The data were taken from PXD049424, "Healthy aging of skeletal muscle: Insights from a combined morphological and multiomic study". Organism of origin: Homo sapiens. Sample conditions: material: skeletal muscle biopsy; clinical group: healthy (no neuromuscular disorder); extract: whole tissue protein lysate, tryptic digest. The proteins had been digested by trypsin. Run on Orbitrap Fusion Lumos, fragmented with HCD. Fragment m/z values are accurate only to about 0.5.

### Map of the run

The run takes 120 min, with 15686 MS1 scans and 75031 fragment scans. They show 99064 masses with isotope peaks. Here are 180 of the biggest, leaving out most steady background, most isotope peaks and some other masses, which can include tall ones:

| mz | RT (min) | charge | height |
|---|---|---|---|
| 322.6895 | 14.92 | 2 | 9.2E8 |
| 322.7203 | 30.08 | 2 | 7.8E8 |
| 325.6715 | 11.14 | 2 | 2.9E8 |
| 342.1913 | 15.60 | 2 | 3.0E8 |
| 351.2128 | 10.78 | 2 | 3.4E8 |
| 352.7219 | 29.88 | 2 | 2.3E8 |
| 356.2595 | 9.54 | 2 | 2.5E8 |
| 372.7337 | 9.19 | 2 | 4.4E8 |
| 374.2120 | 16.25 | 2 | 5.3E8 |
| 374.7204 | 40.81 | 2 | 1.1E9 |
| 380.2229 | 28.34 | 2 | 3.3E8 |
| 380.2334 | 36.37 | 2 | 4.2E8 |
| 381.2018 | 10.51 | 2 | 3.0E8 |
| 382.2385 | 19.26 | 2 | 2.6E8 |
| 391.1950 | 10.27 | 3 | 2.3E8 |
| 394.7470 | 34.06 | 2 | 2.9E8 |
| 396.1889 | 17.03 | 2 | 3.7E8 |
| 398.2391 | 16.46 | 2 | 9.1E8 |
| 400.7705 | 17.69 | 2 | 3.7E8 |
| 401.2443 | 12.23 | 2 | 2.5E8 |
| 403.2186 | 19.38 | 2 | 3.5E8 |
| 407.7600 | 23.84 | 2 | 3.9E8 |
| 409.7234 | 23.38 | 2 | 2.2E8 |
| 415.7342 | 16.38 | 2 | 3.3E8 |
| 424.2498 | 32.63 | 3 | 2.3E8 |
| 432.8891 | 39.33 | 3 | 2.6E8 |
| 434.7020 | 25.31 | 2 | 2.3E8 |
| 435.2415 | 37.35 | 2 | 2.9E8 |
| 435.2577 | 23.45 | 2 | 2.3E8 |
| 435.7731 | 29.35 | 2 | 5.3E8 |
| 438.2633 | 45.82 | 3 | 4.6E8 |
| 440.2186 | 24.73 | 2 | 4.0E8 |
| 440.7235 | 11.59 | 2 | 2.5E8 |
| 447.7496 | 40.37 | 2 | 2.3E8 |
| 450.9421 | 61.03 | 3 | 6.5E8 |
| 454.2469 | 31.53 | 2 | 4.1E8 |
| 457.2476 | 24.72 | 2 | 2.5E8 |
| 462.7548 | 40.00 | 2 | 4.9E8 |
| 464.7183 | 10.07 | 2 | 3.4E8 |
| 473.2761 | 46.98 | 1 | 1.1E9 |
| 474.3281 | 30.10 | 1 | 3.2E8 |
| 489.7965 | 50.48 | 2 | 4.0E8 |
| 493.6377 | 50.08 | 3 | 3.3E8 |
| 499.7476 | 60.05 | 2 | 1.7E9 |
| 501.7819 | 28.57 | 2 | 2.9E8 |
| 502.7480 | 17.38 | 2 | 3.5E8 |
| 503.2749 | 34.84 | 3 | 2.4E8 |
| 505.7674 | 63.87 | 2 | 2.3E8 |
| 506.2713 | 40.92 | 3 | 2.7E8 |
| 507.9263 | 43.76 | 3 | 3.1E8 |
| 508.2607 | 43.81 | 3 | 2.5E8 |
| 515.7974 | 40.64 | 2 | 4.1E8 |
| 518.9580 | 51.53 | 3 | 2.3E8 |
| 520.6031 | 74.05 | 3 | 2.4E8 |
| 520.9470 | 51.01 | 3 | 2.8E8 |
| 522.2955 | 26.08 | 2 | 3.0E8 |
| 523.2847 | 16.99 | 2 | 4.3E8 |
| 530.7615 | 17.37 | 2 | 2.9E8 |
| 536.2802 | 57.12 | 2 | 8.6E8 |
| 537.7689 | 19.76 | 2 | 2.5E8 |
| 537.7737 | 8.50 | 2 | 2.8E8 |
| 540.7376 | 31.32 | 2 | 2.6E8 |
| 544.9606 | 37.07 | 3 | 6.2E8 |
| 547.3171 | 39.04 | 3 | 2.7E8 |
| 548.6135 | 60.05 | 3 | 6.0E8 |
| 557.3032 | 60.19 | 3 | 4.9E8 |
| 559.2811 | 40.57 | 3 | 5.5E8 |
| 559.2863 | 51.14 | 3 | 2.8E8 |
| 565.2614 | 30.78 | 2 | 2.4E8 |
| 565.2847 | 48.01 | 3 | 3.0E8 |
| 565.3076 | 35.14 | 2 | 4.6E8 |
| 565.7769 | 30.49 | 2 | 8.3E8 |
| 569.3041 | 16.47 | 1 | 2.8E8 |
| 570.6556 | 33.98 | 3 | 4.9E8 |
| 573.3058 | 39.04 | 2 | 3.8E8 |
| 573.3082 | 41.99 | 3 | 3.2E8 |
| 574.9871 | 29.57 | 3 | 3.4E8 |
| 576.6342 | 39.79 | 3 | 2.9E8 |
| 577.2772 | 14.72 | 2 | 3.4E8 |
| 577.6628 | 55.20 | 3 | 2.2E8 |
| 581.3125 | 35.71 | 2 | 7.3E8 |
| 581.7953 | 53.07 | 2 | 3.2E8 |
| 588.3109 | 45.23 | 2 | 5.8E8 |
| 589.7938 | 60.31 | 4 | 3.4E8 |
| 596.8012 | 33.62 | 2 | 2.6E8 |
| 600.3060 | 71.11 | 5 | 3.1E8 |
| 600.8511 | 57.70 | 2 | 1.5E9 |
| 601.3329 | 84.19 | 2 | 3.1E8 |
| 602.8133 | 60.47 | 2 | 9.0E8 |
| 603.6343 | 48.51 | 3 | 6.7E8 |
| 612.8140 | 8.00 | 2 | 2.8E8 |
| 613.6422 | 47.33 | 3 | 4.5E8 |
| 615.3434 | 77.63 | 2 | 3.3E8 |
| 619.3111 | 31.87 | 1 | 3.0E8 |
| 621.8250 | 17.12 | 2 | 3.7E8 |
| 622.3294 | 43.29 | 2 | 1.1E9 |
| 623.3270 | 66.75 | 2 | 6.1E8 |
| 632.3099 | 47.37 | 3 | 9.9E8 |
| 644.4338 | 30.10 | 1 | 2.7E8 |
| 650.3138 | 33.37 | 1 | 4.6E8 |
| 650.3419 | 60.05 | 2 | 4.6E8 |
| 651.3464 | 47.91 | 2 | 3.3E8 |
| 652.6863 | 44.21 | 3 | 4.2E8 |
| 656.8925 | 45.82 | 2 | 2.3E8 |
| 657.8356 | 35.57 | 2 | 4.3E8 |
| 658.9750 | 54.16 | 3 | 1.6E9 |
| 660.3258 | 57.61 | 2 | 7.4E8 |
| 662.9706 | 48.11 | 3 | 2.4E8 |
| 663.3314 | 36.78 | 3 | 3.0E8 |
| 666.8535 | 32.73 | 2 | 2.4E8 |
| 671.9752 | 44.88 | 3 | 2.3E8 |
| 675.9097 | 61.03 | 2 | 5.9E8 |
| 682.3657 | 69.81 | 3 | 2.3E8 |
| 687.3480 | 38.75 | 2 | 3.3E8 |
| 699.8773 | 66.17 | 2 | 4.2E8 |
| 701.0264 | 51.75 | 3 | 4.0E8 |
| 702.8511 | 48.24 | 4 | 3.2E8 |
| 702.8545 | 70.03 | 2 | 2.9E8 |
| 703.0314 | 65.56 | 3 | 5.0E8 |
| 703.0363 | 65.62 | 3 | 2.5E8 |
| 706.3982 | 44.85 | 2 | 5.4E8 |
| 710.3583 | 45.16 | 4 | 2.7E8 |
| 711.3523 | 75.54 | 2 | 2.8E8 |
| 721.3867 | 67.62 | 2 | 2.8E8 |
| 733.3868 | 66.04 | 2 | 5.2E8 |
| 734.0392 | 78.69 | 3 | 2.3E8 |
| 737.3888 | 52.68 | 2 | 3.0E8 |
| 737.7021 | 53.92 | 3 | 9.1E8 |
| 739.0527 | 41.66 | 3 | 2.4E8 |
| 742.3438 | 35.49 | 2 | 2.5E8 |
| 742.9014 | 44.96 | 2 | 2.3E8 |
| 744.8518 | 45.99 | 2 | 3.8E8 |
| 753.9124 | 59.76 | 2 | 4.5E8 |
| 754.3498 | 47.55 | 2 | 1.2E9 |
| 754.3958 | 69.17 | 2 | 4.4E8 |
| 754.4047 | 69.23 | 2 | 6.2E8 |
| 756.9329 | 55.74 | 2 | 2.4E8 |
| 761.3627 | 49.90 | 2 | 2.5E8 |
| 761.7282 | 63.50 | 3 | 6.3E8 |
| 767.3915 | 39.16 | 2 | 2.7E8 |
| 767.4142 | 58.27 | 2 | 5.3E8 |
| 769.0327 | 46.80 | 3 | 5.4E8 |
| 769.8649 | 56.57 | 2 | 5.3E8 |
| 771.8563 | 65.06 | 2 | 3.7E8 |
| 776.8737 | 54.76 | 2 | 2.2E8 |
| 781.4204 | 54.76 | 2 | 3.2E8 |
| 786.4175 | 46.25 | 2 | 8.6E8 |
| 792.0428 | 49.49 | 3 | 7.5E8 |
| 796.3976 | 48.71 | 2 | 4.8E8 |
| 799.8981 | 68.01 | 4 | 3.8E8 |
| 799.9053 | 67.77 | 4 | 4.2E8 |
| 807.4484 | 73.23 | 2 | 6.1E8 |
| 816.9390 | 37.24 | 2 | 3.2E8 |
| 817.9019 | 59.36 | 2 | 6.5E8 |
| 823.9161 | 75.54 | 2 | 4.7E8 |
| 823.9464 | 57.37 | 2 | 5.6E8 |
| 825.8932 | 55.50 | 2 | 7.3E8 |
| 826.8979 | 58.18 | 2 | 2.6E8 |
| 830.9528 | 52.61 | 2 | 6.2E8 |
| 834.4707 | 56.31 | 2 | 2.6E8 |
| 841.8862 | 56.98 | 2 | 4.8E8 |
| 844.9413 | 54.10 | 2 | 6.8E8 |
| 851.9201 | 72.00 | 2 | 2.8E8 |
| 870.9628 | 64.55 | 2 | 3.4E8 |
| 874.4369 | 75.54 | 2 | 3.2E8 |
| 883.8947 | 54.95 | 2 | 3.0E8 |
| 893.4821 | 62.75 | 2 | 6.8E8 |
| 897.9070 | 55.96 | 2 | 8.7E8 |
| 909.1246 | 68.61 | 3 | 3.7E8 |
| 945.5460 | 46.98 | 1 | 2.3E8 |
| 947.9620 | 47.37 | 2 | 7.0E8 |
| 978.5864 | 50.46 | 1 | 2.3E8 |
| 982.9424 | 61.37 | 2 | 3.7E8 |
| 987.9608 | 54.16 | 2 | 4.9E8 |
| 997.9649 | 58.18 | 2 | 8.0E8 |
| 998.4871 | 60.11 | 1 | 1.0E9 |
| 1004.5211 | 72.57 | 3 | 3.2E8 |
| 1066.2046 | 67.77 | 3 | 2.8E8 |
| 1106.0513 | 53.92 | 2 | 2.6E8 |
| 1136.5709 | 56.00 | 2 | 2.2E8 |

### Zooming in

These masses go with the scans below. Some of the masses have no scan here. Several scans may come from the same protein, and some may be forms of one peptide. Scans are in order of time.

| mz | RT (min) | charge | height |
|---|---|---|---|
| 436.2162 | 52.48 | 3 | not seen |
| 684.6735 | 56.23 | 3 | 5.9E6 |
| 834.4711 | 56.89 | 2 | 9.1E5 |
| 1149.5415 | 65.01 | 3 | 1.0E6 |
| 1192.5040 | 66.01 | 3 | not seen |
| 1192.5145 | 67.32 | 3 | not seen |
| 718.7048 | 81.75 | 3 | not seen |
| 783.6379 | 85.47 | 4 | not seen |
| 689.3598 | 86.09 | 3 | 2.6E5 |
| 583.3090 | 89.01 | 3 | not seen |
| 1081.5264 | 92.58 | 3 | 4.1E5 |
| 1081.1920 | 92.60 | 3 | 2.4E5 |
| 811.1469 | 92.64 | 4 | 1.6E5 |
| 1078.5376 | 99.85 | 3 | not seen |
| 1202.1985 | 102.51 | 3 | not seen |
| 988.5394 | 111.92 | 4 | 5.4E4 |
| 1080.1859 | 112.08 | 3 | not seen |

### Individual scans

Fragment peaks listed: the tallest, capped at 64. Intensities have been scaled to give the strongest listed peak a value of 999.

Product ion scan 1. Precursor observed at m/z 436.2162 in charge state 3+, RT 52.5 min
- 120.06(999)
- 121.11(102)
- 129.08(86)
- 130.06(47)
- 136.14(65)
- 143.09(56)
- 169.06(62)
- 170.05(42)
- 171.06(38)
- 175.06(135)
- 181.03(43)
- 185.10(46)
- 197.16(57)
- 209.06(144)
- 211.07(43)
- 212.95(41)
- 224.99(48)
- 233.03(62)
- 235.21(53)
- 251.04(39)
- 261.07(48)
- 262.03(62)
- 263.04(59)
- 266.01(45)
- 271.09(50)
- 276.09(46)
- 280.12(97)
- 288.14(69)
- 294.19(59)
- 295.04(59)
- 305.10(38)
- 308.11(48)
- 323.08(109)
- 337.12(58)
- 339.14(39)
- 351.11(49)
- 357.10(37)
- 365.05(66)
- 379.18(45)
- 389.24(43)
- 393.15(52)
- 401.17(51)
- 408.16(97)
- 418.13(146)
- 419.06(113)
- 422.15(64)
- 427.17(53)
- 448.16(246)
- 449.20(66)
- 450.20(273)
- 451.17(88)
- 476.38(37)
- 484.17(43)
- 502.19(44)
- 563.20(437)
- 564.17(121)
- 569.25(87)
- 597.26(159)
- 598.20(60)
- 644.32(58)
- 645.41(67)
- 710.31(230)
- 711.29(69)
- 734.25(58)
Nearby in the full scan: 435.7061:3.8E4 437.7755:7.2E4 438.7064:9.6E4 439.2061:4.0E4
Match: HAALGFFDC[Carbamidomethyl]LR
Match probability: 99%
Protein: Dehydrogenase/reductase SDR family member 7C (DHRS7C, A6NNS2)
Ion assignments: 175.06 is y1, 288.14 is y2, 448.16 is y3, 563.20 is y4, 710.31 is y5, 209.06 is b2, 280.12 is b3, 393.15 is b4, 450.20 is b5, 597.26 is b6, 271.09 is y2-NH3, 181.03 is a2, 120.06 is F immonium, 449.20 is y3 iso1, 451.17 is b5 iso1, 564.17 is y4 iso1, 598.20 is b6 iso1, 711.29 is y5 iso1

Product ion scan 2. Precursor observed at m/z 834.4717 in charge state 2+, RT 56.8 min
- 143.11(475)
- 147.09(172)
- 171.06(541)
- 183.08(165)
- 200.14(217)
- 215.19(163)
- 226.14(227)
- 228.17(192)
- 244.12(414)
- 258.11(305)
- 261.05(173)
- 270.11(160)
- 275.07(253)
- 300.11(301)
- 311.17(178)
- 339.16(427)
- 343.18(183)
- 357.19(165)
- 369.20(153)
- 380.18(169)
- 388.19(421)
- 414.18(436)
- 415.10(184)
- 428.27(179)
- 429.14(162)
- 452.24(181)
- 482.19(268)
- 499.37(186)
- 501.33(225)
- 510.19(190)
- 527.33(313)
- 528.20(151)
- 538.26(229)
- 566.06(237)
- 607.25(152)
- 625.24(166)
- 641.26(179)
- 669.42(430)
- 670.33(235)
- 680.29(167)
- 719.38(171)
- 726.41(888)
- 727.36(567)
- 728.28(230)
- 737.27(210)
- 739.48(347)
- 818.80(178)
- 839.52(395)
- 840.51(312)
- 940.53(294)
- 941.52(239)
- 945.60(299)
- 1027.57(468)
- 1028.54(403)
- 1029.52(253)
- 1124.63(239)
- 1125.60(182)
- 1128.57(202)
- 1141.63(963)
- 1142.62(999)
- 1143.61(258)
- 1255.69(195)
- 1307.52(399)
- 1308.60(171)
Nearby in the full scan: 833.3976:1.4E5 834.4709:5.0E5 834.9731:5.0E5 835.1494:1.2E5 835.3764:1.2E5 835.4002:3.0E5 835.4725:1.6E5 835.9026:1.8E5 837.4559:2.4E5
Match: unknown

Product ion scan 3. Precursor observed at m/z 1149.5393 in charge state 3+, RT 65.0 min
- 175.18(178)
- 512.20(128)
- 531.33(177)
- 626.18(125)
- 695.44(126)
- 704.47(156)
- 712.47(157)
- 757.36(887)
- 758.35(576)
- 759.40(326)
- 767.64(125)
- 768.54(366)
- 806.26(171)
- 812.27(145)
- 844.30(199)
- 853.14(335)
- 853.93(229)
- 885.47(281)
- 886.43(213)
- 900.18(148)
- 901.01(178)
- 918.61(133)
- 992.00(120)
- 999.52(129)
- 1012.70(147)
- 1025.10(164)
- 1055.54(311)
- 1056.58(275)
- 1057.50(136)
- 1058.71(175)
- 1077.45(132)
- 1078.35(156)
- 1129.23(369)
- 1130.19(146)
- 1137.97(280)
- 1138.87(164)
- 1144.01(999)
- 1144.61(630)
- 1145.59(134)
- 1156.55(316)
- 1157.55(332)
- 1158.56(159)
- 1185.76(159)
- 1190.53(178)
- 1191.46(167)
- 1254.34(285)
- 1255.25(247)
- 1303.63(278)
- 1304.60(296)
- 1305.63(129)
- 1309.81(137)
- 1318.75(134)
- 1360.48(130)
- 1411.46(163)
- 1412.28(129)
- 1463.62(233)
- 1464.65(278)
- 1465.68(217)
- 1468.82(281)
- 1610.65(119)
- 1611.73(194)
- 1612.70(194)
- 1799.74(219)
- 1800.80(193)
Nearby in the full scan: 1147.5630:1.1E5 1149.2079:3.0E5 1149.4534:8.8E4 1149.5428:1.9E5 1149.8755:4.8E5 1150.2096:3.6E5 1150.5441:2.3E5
Match: EGSTHNWQHITDQIGMFC[Carbamidomethyl]FTGLKPEQ[Deamidated]VER
Match probability: 50%
Next best: EGSTHNWQHITDQ[Deamidated]IGMFC[Carbamidomethyl]FTGLKPEQVER, 5%; EGSTHNWQHITDQIGMFC[Carbamidomethyl]FTGLKPEQVER as its M+1 isotope, 5%
Protein: Aspartate aminotransferase, mitochondrial (GOT2, P00505), if the peptide is right
Ion assignments, assuming the first: 175.18 is y1, 758.35 is y6, 886.43 is y7, 999.52 is y8, 1157.55 is y10, 1304.60 is y11, 1464.65 is y12, 1611.73 is y13, 806.26 is y13 2+, 1799.74 is y15, 900.18 is y15 2+, 1078.35 is y18 2+, 1129.23 is y19 2+, 1185.76 is y20 2+, 1254.34 is y21 2+, 1411.46 is y23 2+, 1025.10 is y25 3+, 1058.71 is y26 3+, 512.20 is b5, 626.18 is b6, 812.27 is b7, 1077.45 is b9, 1190.53 is b10, 853.14 is b15 2+, 918.61 is b16 2+, 992.00 is b17 2+, 844.30 is b15-NH3 2+ or b15-H2O 2+, 759.40 is y6 iso1, 1158.56 is y10 iso1, 1191.46 is b10 iso1, 1305.63 is y11 iso1, 1465.68 is y12 iso1, 1612.70 is y13 iso1, 1800.80 is y15 iso1

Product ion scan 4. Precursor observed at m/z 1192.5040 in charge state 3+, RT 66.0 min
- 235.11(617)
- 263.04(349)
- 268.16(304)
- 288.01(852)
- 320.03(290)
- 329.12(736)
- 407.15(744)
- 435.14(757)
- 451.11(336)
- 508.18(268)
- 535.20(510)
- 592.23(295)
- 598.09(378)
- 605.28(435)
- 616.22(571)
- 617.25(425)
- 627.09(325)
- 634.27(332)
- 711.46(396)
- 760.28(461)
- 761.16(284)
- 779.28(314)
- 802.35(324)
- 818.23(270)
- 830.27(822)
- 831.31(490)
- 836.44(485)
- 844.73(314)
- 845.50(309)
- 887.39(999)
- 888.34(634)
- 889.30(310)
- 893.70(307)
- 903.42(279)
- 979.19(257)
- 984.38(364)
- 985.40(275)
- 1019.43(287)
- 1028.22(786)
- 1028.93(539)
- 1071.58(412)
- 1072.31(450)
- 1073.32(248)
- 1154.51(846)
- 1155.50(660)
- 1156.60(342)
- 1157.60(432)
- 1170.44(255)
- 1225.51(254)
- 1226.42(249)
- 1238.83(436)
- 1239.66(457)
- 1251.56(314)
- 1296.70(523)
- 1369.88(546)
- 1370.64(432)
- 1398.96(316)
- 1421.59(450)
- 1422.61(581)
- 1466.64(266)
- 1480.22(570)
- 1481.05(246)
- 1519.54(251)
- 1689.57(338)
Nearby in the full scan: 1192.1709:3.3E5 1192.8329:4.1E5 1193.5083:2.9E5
Match: unidentified

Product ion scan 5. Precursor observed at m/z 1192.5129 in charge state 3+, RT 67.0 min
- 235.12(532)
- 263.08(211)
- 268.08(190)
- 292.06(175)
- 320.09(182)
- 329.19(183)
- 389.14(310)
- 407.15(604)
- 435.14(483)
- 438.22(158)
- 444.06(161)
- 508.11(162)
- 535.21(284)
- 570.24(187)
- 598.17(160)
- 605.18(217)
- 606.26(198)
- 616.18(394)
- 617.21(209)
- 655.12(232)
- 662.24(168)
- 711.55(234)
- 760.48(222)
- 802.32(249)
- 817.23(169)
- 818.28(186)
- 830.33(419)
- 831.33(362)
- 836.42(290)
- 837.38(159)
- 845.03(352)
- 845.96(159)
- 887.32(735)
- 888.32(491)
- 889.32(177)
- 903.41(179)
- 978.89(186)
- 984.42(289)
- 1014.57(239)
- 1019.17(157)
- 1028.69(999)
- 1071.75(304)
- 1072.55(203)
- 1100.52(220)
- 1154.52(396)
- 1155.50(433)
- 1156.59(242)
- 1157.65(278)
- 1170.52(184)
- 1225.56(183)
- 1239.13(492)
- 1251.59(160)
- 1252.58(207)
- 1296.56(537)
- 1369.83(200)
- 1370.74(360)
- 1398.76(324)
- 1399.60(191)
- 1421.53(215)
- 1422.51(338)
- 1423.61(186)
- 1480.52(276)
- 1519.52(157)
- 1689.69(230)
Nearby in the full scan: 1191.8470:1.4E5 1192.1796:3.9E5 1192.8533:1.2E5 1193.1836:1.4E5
Match: no peptide assigned

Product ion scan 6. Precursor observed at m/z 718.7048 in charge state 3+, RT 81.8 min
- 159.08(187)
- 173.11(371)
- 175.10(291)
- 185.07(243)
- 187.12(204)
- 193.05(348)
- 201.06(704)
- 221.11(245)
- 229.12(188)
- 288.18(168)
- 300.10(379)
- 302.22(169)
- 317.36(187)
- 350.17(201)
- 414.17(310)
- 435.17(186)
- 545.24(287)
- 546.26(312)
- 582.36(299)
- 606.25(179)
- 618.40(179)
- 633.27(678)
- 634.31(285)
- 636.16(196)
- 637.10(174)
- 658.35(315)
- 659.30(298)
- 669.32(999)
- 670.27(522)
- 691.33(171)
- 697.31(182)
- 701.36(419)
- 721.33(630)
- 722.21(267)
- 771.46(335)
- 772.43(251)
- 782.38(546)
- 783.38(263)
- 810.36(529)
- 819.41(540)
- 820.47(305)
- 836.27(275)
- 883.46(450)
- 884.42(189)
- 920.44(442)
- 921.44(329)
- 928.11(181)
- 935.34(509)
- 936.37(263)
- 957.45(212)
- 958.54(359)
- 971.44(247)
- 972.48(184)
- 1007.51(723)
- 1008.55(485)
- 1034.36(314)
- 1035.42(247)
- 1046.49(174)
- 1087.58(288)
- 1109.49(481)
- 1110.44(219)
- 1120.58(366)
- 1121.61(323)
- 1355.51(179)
Match: AEVEEYDVVISTVSPTFIR
Match probability: 99%
Protein: Dehydrogenase/reductase SDR family member 7C (DHRS7C, A6NNS2)
Ion assignments: 175.10 is y1, 288.18 is y2, 435.17 is y3, 633.27 is y5, 317.36 is y5 2+, 819.41 is y7, 920.44 is y8, 1007.51 is y9, 1120.58 is y10, 928.11 is y16 2+, 201.06 is b2, 300.10 is b3, 721.33 is b6, 836.27 is b7, 935.34 is b8, 1034.36 is b9, 810.36 is b15 2+, 173.11 is a2, 634.31 is y5 iso1, 722.21 is b6 iso1, 820.47 is y7 iso1, 921.44 is y8 iso1, 936.37 is b8 iso1, 1008.55 is y9 iso1, 1035.42 is b9 iso1, 1121.61 is y10 iso1

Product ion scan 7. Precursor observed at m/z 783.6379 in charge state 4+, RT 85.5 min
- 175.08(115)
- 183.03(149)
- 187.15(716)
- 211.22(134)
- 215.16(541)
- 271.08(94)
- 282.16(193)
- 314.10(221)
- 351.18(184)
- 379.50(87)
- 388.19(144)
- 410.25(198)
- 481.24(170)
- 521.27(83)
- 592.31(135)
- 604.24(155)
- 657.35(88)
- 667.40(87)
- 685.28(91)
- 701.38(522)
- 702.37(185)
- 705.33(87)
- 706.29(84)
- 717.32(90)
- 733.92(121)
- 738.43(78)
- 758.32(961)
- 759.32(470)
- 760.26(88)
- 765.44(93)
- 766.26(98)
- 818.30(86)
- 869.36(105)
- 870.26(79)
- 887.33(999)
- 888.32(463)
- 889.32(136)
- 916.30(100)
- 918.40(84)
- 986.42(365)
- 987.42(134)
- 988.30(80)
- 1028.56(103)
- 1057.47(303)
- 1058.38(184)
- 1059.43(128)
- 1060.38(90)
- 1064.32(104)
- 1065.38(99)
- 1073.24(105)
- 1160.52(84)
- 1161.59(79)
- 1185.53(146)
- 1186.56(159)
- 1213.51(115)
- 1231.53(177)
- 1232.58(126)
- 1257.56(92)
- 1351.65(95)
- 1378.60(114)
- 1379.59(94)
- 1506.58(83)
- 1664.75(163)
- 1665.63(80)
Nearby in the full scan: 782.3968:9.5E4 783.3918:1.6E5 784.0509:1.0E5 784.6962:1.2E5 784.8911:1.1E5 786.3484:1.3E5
Match: DVVFNYLHATAFQGTPLAQAVEGPSENVR as its M+1 isotope
Match probability: 40%
Next best: DVVFNYLHATAFQ[Deamidated]GTPLAQAVEGPSENVR, 25%; DVVFNYLHATAFQGTPLAQ[Deamidated]AVEGPSENVR, 15%
Protein: Cytochrome b-c1 complex subunit 1, mitochondrial (UQCRC1, P31930), if the peptide is right
Ion assignments, assuming the first: 175.08 is y1, 388.19 is y3, 604.24 is y5, 701.38 is y6, 351.18 is y6 2+, 758.32 is y7, 887.33 is y8, 986.42 is y9, 1057.47 is y10, 1185.53 is y11, 685.28 is y13 2+, 733.92 is y14 2+, 215.16 is b2, 314.10 is b3, 738.43 is b6, 1160.52 is b10, 1231.53 is b11, 1378.60 is b12, 1506.58 is b13, 1664.75 is b15, 1073.24 is b20 2+, 869.36 is y8-H2O, 1351.65 is y13-H2O, 1213.51 is b11-H2O, 1028.56 is b19-H2O 2+, 187.15 is a2, 702.37 is y6 iso1, 759.32 is y7 iso1, 888.32 is y8 iso1, 987.42 is y9 iso1, 1058.38 is y10 iso1, 1232.58 is b11 iso1, 1379.59 is b12 iso1, 1665.63 is b15 iso1

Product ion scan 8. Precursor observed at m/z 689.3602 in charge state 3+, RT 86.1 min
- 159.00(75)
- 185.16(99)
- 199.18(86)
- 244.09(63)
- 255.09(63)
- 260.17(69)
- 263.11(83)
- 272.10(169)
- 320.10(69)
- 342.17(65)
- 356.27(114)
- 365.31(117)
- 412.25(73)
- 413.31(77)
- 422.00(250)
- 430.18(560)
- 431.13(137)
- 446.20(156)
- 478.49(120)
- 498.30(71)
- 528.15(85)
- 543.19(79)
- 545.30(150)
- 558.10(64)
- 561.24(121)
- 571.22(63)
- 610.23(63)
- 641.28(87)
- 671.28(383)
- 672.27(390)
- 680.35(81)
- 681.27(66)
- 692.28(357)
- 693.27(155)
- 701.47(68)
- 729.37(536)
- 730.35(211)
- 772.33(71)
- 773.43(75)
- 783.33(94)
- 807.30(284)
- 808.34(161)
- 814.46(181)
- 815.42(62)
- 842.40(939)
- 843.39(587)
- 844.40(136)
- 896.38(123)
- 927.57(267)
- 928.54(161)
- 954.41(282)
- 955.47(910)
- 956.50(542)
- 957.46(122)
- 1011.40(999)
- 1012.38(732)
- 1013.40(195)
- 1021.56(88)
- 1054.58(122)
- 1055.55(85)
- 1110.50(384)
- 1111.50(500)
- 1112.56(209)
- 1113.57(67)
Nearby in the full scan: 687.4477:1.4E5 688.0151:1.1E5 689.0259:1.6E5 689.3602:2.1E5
Match: RPFGISALIVGFDFDGTPR as its M+1 isotope
Match probability: 55%
Protein: Proteasome subunit alpha type-7 (PSMA7, O14818), if the peptide is right
Ion assignments: 272.10 is y2, 430.18 is y4, 545.30 is y5, 692.28 is y6, 807.30 is y7, 954.41 is y8, 1011.40 is y9, 1110.50 is y10, 571.22 is b5, 729.37 is b7, 365.31 is b7 2+, 842.40 is b8, 422.00 is b8 2+, 478.49 is b9 2+, 1054.58 is b10, 1111.50 is b11, 255.09 is y2-NH3, 412.25 is y4-H2O, 641.28 is b6-NH3, 543.19 is a5, 814.46 is a8, 528.15 is y5-NH3 or b10 2+, 955.47 is b9 or y18 2+, 431.13 is y4 iso1, 693.27 is y6 iso1, 730.35 is b7 iso1, 808.34 is y7 iso1, 843.39 is b8 iso1, 1012.38 is y9 iso1, 1055.55 is b10 iso1, 1112.56 is b11 iso1

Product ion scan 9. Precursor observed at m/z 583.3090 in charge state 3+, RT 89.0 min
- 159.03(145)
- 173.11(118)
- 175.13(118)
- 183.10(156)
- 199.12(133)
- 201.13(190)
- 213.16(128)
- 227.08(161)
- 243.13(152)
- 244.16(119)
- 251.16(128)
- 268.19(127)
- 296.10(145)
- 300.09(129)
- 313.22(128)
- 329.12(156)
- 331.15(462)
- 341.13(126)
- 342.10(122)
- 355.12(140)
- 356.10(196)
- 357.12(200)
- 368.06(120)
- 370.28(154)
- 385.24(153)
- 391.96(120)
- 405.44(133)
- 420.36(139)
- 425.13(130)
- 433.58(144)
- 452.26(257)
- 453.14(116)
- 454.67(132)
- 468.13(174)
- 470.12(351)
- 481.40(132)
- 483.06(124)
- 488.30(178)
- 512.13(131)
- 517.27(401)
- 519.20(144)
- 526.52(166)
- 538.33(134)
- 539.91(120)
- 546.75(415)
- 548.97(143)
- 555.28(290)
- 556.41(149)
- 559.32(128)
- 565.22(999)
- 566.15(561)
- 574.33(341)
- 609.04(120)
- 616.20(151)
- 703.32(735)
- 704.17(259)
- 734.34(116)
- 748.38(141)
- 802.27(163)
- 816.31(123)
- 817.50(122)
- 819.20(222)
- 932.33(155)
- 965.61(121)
Match: LENLYDALISVADPSK
Match probability: 99%
Protein: Dehydrogenase/reductase SDR family member 7C (DHRS7C, A6NNS2)
Ion assignments: 331.15 is y3, 517.27 is y5, 703.32 is y7, 816.31 is y8, 243.13 is b2, 357.12 is b3, 470.12 is b4, 748.38 is b6, 819.20 is b7, 932.33 is b8, 452.26 is b4-H2O, 802.27 is b7-NH3, 329.12 is a3, 704.17 is y7 iso1

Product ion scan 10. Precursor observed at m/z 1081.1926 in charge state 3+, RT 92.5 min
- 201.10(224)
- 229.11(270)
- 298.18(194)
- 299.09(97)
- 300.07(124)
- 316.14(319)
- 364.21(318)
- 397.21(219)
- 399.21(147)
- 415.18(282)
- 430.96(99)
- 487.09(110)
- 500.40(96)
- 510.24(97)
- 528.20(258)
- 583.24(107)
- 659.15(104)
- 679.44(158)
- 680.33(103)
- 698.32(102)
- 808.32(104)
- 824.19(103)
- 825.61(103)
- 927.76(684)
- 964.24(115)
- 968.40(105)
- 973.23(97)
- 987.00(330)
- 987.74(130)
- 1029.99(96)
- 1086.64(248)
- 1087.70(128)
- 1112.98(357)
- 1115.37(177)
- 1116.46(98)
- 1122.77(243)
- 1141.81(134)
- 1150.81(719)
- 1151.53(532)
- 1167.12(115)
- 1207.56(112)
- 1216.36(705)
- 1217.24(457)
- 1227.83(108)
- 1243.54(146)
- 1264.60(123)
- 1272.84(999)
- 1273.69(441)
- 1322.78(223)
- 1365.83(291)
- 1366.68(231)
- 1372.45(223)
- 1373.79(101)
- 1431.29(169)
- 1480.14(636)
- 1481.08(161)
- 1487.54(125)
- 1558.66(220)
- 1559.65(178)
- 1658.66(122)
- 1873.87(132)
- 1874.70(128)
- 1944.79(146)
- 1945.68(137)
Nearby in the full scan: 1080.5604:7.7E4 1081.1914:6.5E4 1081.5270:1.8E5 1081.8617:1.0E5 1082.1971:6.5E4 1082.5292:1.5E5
Match: LGIPMSVLMGANIASEVADEKFC[Carbamidomethyl]ETTIGC[Carbamidomethyl]K
Match probability: 99%
Protein: Glycerol-3-phosphate dehydrogenase [NAD(+)], cytoplasmic (GPD1, P21695)
Ion assignments: 364.21 is y3, 679.44 is y6, 808.32 is y7, 968.40 is y8, 1115.37 is y9, 1243.54 is y10, 1372.45 is y11, 1487.54 is y12, 1558.66 is y13, 1873.87 is y16, 1944.79 is y17, 973.23 is y17 2+, 1086.64 is y19 2+, 1150.81 is y21 2+, 1216.36 is y22 2+, 1272.84 is y23 2+, 1365.83 is y25 2+, 1480.14 is y27 2+, 987.00 is y27 3+, 698.32 is b7, 500.40 is b10 2+, 1112.98 is y20-H2O 2+, 1116.46 is y9 iso1, 1559.65 is y13 iso1, 1874.70 is y16 iso1, 1945.68 is y17 iso1

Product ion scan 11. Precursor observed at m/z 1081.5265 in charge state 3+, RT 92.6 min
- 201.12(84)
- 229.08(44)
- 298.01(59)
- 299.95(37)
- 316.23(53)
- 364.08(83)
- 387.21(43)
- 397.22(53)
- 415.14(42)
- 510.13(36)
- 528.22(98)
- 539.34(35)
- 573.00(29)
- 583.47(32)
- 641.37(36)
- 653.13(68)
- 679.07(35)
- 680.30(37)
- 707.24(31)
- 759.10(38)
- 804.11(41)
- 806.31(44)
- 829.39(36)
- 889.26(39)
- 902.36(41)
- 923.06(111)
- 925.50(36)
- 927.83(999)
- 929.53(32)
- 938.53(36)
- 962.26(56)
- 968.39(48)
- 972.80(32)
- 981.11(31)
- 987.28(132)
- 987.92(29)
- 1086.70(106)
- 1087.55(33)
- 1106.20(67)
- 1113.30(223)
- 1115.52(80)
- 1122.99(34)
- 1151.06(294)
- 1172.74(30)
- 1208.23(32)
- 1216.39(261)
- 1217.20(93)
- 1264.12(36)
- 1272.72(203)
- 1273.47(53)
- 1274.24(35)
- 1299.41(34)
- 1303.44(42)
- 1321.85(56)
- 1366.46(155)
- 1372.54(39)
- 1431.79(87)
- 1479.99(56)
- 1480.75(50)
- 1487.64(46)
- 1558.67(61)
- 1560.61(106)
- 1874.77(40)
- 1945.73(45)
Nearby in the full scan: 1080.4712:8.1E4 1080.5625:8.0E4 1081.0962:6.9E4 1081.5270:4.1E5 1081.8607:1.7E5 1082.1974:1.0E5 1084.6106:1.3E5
Match: LGIPMSVLMGAN[Deamidated]IASEVADEKFC[Carbamidomethyl]ETTIGC[Carbamidomethyl]K
Match probability: 45%
Next best: LGIPMSVLMGANIASEVADEKFC[Carbamidomethyl]ETTIGC[Carbamidomethyl]K as its M+1 isotope, 40%
Protein: Glycerol-3-phosphate dehydrogenase [NAD(+)], cytoplasmic (GPD1, P21695)
Ion assignments, assuming the first: 364.08 is y3, 968.39 is y8, 1115.52 is y9, 1372.54 is y11, 1487.64 is y12, 1558.67 is y13, 829.39 is y14 2+, 972.80 is y17 2+, 1086.70 is y19 2+, 1151.06 is y21 2+, 1216.39 is y22 2+, 1366.46 is y25 2+, 1431.79 is y26 2+, 987.28 is y27 3+, 1113.30 is y20-H2O 2+, 1264.12 is y23-H2O 2+, 680.30 is b7-H2O

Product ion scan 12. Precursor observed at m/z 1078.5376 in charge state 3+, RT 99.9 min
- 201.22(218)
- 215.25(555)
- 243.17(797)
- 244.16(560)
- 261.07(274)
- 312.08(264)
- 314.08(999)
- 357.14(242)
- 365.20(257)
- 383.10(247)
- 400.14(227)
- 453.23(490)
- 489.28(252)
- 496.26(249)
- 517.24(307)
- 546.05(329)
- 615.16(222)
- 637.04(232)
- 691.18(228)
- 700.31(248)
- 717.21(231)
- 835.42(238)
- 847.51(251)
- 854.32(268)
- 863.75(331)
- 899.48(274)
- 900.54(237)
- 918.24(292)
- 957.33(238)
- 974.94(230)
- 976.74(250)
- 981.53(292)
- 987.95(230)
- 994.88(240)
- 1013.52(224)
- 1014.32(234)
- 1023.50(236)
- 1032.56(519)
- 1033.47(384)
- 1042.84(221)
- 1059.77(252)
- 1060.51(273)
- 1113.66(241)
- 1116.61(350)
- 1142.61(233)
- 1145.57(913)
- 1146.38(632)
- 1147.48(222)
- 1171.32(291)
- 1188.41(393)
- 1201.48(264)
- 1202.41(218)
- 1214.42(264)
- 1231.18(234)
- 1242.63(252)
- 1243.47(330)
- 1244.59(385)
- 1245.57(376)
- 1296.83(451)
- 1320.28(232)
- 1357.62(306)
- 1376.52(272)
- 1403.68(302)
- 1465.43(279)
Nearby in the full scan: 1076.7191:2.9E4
Match: IEALSQMDILFHSSDGMLVLDAETVC[Carbamidomethyl]LPK as its M+1 isotope
Match probability: 99%
Protein: Gamma-sarcoglycan (SGCG, Q13326)
Ion assignments: 244.16 is y2, 357.14 is y3, 517.24 is y4, 1032.56 is y9, 1145.57 is y10, 1244.59 is y11, 1357.62 is y12, 918.24 is y17 2+, 1060.51 is y19 2+, 1116.61 is y20 2+, 1403.68 is y25 2+, 243.17 is b2, 314.08 is b3, 994.88 is b18 2+, 899.48 is y8-H2O, 496.26 is b5-H2O, 835.42 is b15-H2O 2+, 215.25 is a2, 700.31 is y6-NH3 or b12 2+, 1033.47 is y9 iso1, 1146.38 is y10 iso1, 1245.57 is y11 iso1

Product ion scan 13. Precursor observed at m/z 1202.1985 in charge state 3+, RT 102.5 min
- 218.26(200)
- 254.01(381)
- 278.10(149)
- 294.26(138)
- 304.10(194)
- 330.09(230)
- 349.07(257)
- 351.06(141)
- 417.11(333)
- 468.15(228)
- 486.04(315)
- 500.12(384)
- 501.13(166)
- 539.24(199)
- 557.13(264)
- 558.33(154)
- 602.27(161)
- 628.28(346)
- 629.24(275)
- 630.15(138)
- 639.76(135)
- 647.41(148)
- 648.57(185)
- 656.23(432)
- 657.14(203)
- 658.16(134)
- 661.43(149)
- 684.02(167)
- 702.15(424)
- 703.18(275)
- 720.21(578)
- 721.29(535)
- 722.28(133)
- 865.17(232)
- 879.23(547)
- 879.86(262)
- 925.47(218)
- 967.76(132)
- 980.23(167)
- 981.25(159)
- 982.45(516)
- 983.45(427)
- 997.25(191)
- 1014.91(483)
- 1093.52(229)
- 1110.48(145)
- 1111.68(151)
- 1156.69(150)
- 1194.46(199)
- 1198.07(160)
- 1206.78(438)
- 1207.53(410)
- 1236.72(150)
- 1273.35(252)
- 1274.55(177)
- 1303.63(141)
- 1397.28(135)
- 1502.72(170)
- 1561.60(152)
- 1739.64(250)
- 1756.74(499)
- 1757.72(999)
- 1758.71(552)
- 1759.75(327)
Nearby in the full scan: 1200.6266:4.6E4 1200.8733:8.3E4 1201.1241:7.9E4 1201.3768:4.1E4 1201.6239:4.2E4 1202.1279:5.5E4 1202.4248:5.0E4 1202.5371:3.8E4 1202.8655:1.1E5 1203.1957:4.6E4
Match: C[Pyro-carbamidomethyl]WSSDTYNPVPGVMDGVPSANNYQGGFGTTLMAK
Match probability: 40%
Protein: 3-hydroxyisobutyrate dehydrogenase, mitochondrial (HIBADH, P31937), if the peptide is right
Ion assignments: 349.07 is y3, 721.29 is y7, 925.47 is y9, 982.45 is y10, 1110.48 is y11, 1756.74 is y17, 879.23 is y17 2+, 1014.91 is y20 2+, 1206.78 is y24 2+, 330.09 is b2, 417.11 is b3, 720.21 is b6, 997.25 is b8, 1093.52 is y11-NH3, 486.04 is b4-H2O, 702.15 is b6-H2O, 865.17 is b7-H2O, 980.23 is b8-NH3, 1273.35 is b11-NH3, 722.28 is y7 iso1, 1274.55 is b11-NH3 iso1

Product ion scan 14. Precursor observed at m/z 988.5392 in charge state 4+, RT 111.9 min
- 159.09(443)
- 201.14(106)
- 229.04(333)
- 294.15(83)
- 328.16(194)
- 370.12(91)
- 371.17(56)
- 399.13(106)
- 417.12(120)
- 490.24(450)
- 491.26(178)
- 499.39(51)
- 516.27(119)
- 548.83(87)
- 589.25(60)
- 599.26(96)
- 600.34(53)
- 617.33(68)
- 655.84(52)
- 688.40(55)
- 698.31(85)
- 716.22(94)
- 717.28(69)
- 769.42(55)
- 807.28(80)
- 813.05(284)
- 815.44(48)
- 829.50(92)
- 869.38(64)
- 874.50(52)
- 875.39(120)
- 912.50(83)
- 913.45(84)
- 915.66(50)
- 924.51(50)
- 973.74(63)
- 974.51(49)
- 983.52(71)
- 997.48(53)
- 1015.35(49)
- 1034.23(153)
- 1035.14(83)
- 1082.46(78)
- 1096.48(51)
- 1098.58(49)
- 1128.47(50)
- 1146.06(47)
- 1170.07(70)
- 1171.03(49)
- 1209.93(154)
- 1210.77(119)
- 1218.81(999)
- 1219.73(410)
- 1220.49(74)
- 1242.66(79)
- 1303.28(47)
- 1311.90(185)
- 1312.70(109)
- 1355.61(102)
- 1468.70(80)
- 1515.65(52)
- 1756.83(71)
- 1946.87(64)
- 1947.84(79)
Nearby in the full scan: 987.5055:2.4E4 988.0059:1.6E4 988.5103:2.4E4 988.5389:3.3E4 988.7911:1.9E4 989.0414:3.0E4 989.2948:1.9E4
Match: VEVAPGYVVTVLTWPGTNPTLSSILLNSHTDVVPVFK as its M+1 isotope
Match probability: 85%
Protein: Aminoacylase-1 (ACY1, Q03154)
Ion assignments: 294.15 is y2, 490.24 is y4, 589.25 is y5, 688.40 is y6, 1128.47 is y10, 1242.66 is y11, 1355.61 is y12, 1468.70 is y13, 1034.23 is y19 2+, 1170.07 is y22 2+, 1218.81 is y23 2+, 813.05 is y23 3+, 1311.90 is y24 2+, 229.04 is b2, 328.16 is b3, 399.13 is b4, 716.22 is b7, 815.44 is b8, 1015.35 is b10, 698.31 is b7-H2O, 997.48 is b10-H2O, 1096.48 is b11-H2O, 201.14 is a2, 1209.93 is y23-H2O 2+ or y23-NH3 2+, 159.09 is W immonium, 491.26 is y4 iso1

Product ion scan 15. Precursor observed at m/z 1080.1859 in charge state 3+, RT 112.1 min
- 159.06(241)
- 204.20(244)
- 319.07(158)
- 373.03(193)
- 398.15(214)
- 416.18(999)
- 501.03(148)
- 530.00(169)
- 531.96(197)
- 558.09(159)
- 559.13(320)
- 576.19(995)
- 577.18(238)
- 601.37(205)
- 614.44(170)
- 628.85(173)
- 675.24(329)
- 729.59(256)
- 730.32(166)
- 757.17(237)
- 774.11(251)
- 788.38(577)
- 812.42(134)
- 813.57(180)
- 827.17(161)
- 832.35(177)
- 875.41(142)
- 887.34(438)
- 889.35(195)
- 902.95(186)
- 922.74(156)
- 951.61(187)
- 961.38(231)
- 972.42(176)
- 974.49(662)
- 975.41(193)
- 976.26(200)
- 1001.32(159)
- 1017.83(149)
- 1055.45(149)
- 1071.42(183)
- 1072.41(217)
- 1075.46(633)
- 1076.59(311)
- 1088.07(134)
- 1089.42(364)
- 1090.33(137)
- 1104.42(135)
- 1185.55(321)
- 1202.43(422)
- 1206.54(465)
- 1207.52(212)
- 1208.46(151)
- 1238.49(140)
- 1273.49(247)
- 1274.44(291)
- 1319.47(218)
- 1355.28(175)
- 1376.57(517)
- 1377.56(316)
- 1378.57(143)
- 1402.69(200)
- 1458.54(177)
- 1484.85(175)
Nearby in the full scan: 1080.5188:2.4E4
Match: NYD[Dehydrated]GDVQSDILAQGFGSLGLMTSVLVC[Carbamidomethyl]PDGK
Match probability: 40%
Next best: NYDGD[Dehydrated]VQSDILAQGFGSLGLMTSVLVC[Carbamidomethyl]PDGK, 40%
Protein: Isocitrate dehydrogenase [NADP], mitochondrial (IDH2, P48735), if the peptide is right
Ion assignments, assuming the first: 204.20 is y2, 319.07 is y3, 416.18 is y4, 576.19 is y5, 675.24 is y6, 788.38 is y7, 887.34 is y8, 974.49 is y9, 1075.46 is y10, 1206.54 is y11, 1319.47 is y12, 1376.57 is y13, 774.11 is b7, 976.26 is b9, 1089.42 is b10, 1202.43 is b11, 1273.49 is b12, 1458.54 is b14, 832.35 is b16 2+, 875.41 is b17 2+, 398.15 is y4-H2O, 558.09 is y5-H2O, 559.13 is y5-NH3, 757.17 is b7-NH3, 1071.42 is b10-H2O, 1072.41 is b10-NH3, 951.61 is b19-H2O 2+, 577.18 is y5 iso1, 975.41 is y9 iso1, 1076.59 is y10 iso1, 1090.33 is b10 iso1, 1207.52 is y11 iso1, 1377.56 is y13 iso1

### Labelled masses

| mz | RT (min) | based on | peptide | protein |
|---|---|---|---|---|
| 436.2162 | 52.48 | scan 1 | HAALGFFDC[Carbamidomethyl]LR | DHRS7C |
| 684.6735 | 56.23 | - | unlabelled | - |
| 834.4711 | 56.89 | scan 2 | unlabelled | - |
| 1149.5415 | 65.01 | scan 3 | EGSTHNWQHITDQIGMFC[Carbamidomethyl]FTGLKPEQ[Deamidated]VER (uncertain) | GOT2, if the peptide is right |
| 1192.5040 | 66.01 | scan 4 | unlabelled | - |
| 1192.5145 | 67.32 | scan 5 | unlabelled | - |
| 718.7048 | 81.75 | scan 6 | AEVEEYDVVISTVSPTFIR | DHRS7C |
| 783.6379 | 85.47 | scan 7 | DVVFNYLHATAFQGTPLAQAVEGPSENVR as its M+1 isotope (only a guess) | UQCRC1, if the peptide is right |
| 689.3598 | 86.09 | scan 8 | RPFGISALIVGFDFDGTPR as its M+1 isotope (uncertain) | PSMA7, if the peptide is right |
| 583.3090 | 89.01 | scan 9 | LENLYDALISVADPSK | DHRS7C |
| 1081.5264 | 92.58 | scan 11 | LGIPMSVLMGAN[Deamidated]IASEVADEKFC[Carbamidomethyl]ETTIGC[Carbamidomethyl]K (uncertain) | GPD1 |
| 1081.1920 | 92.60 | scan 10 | LGIPMSVLMGANIASEVADEKFC[Carbamidomethyl]ETTIGC[Carbamidomethyl]K | GPD1 |
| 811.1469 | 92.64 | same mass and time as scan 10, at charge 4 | LGIPMSVLMGANIASEVADEKFC[Carbamidomethyl]ETTIGC[Carbamidomethyl]K | GPD1 |
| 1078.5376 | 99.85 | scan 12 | IEALSQMDILFHSSDGMLVLDAETVC[Carbamidomethyl]LPK as its M+1 isotope | SGCG |
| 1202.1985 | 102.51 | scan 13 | C[Pyro-carbamidomethyl]WSSDTYNPVPGVMDGVPSANNYQGGFGTTLMAK (only a guess) | HIBADH, if the peptide is right |
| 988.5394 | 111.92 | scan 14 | VEVAPGYVVTVLTWPGTNPTLSSILLNSHTDVVPVFK as its M+1 isotope | ACY1 |
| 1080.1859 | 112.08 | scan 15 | NYD[Dehydrated]GDVQSDILAQGFGSLGLMTSVLVC[Carbamidomethyl]PDGK (only a guess) | IDH2, if the peptide is right |

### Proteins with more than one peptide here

- Scans 1, 6 and 9: 3 peptides of Dehydrogenase/reductase SDR family member 7C (DHRS7C, A6NNS2). These scans cover residues 74-89 and 197-226 of its 312 residues.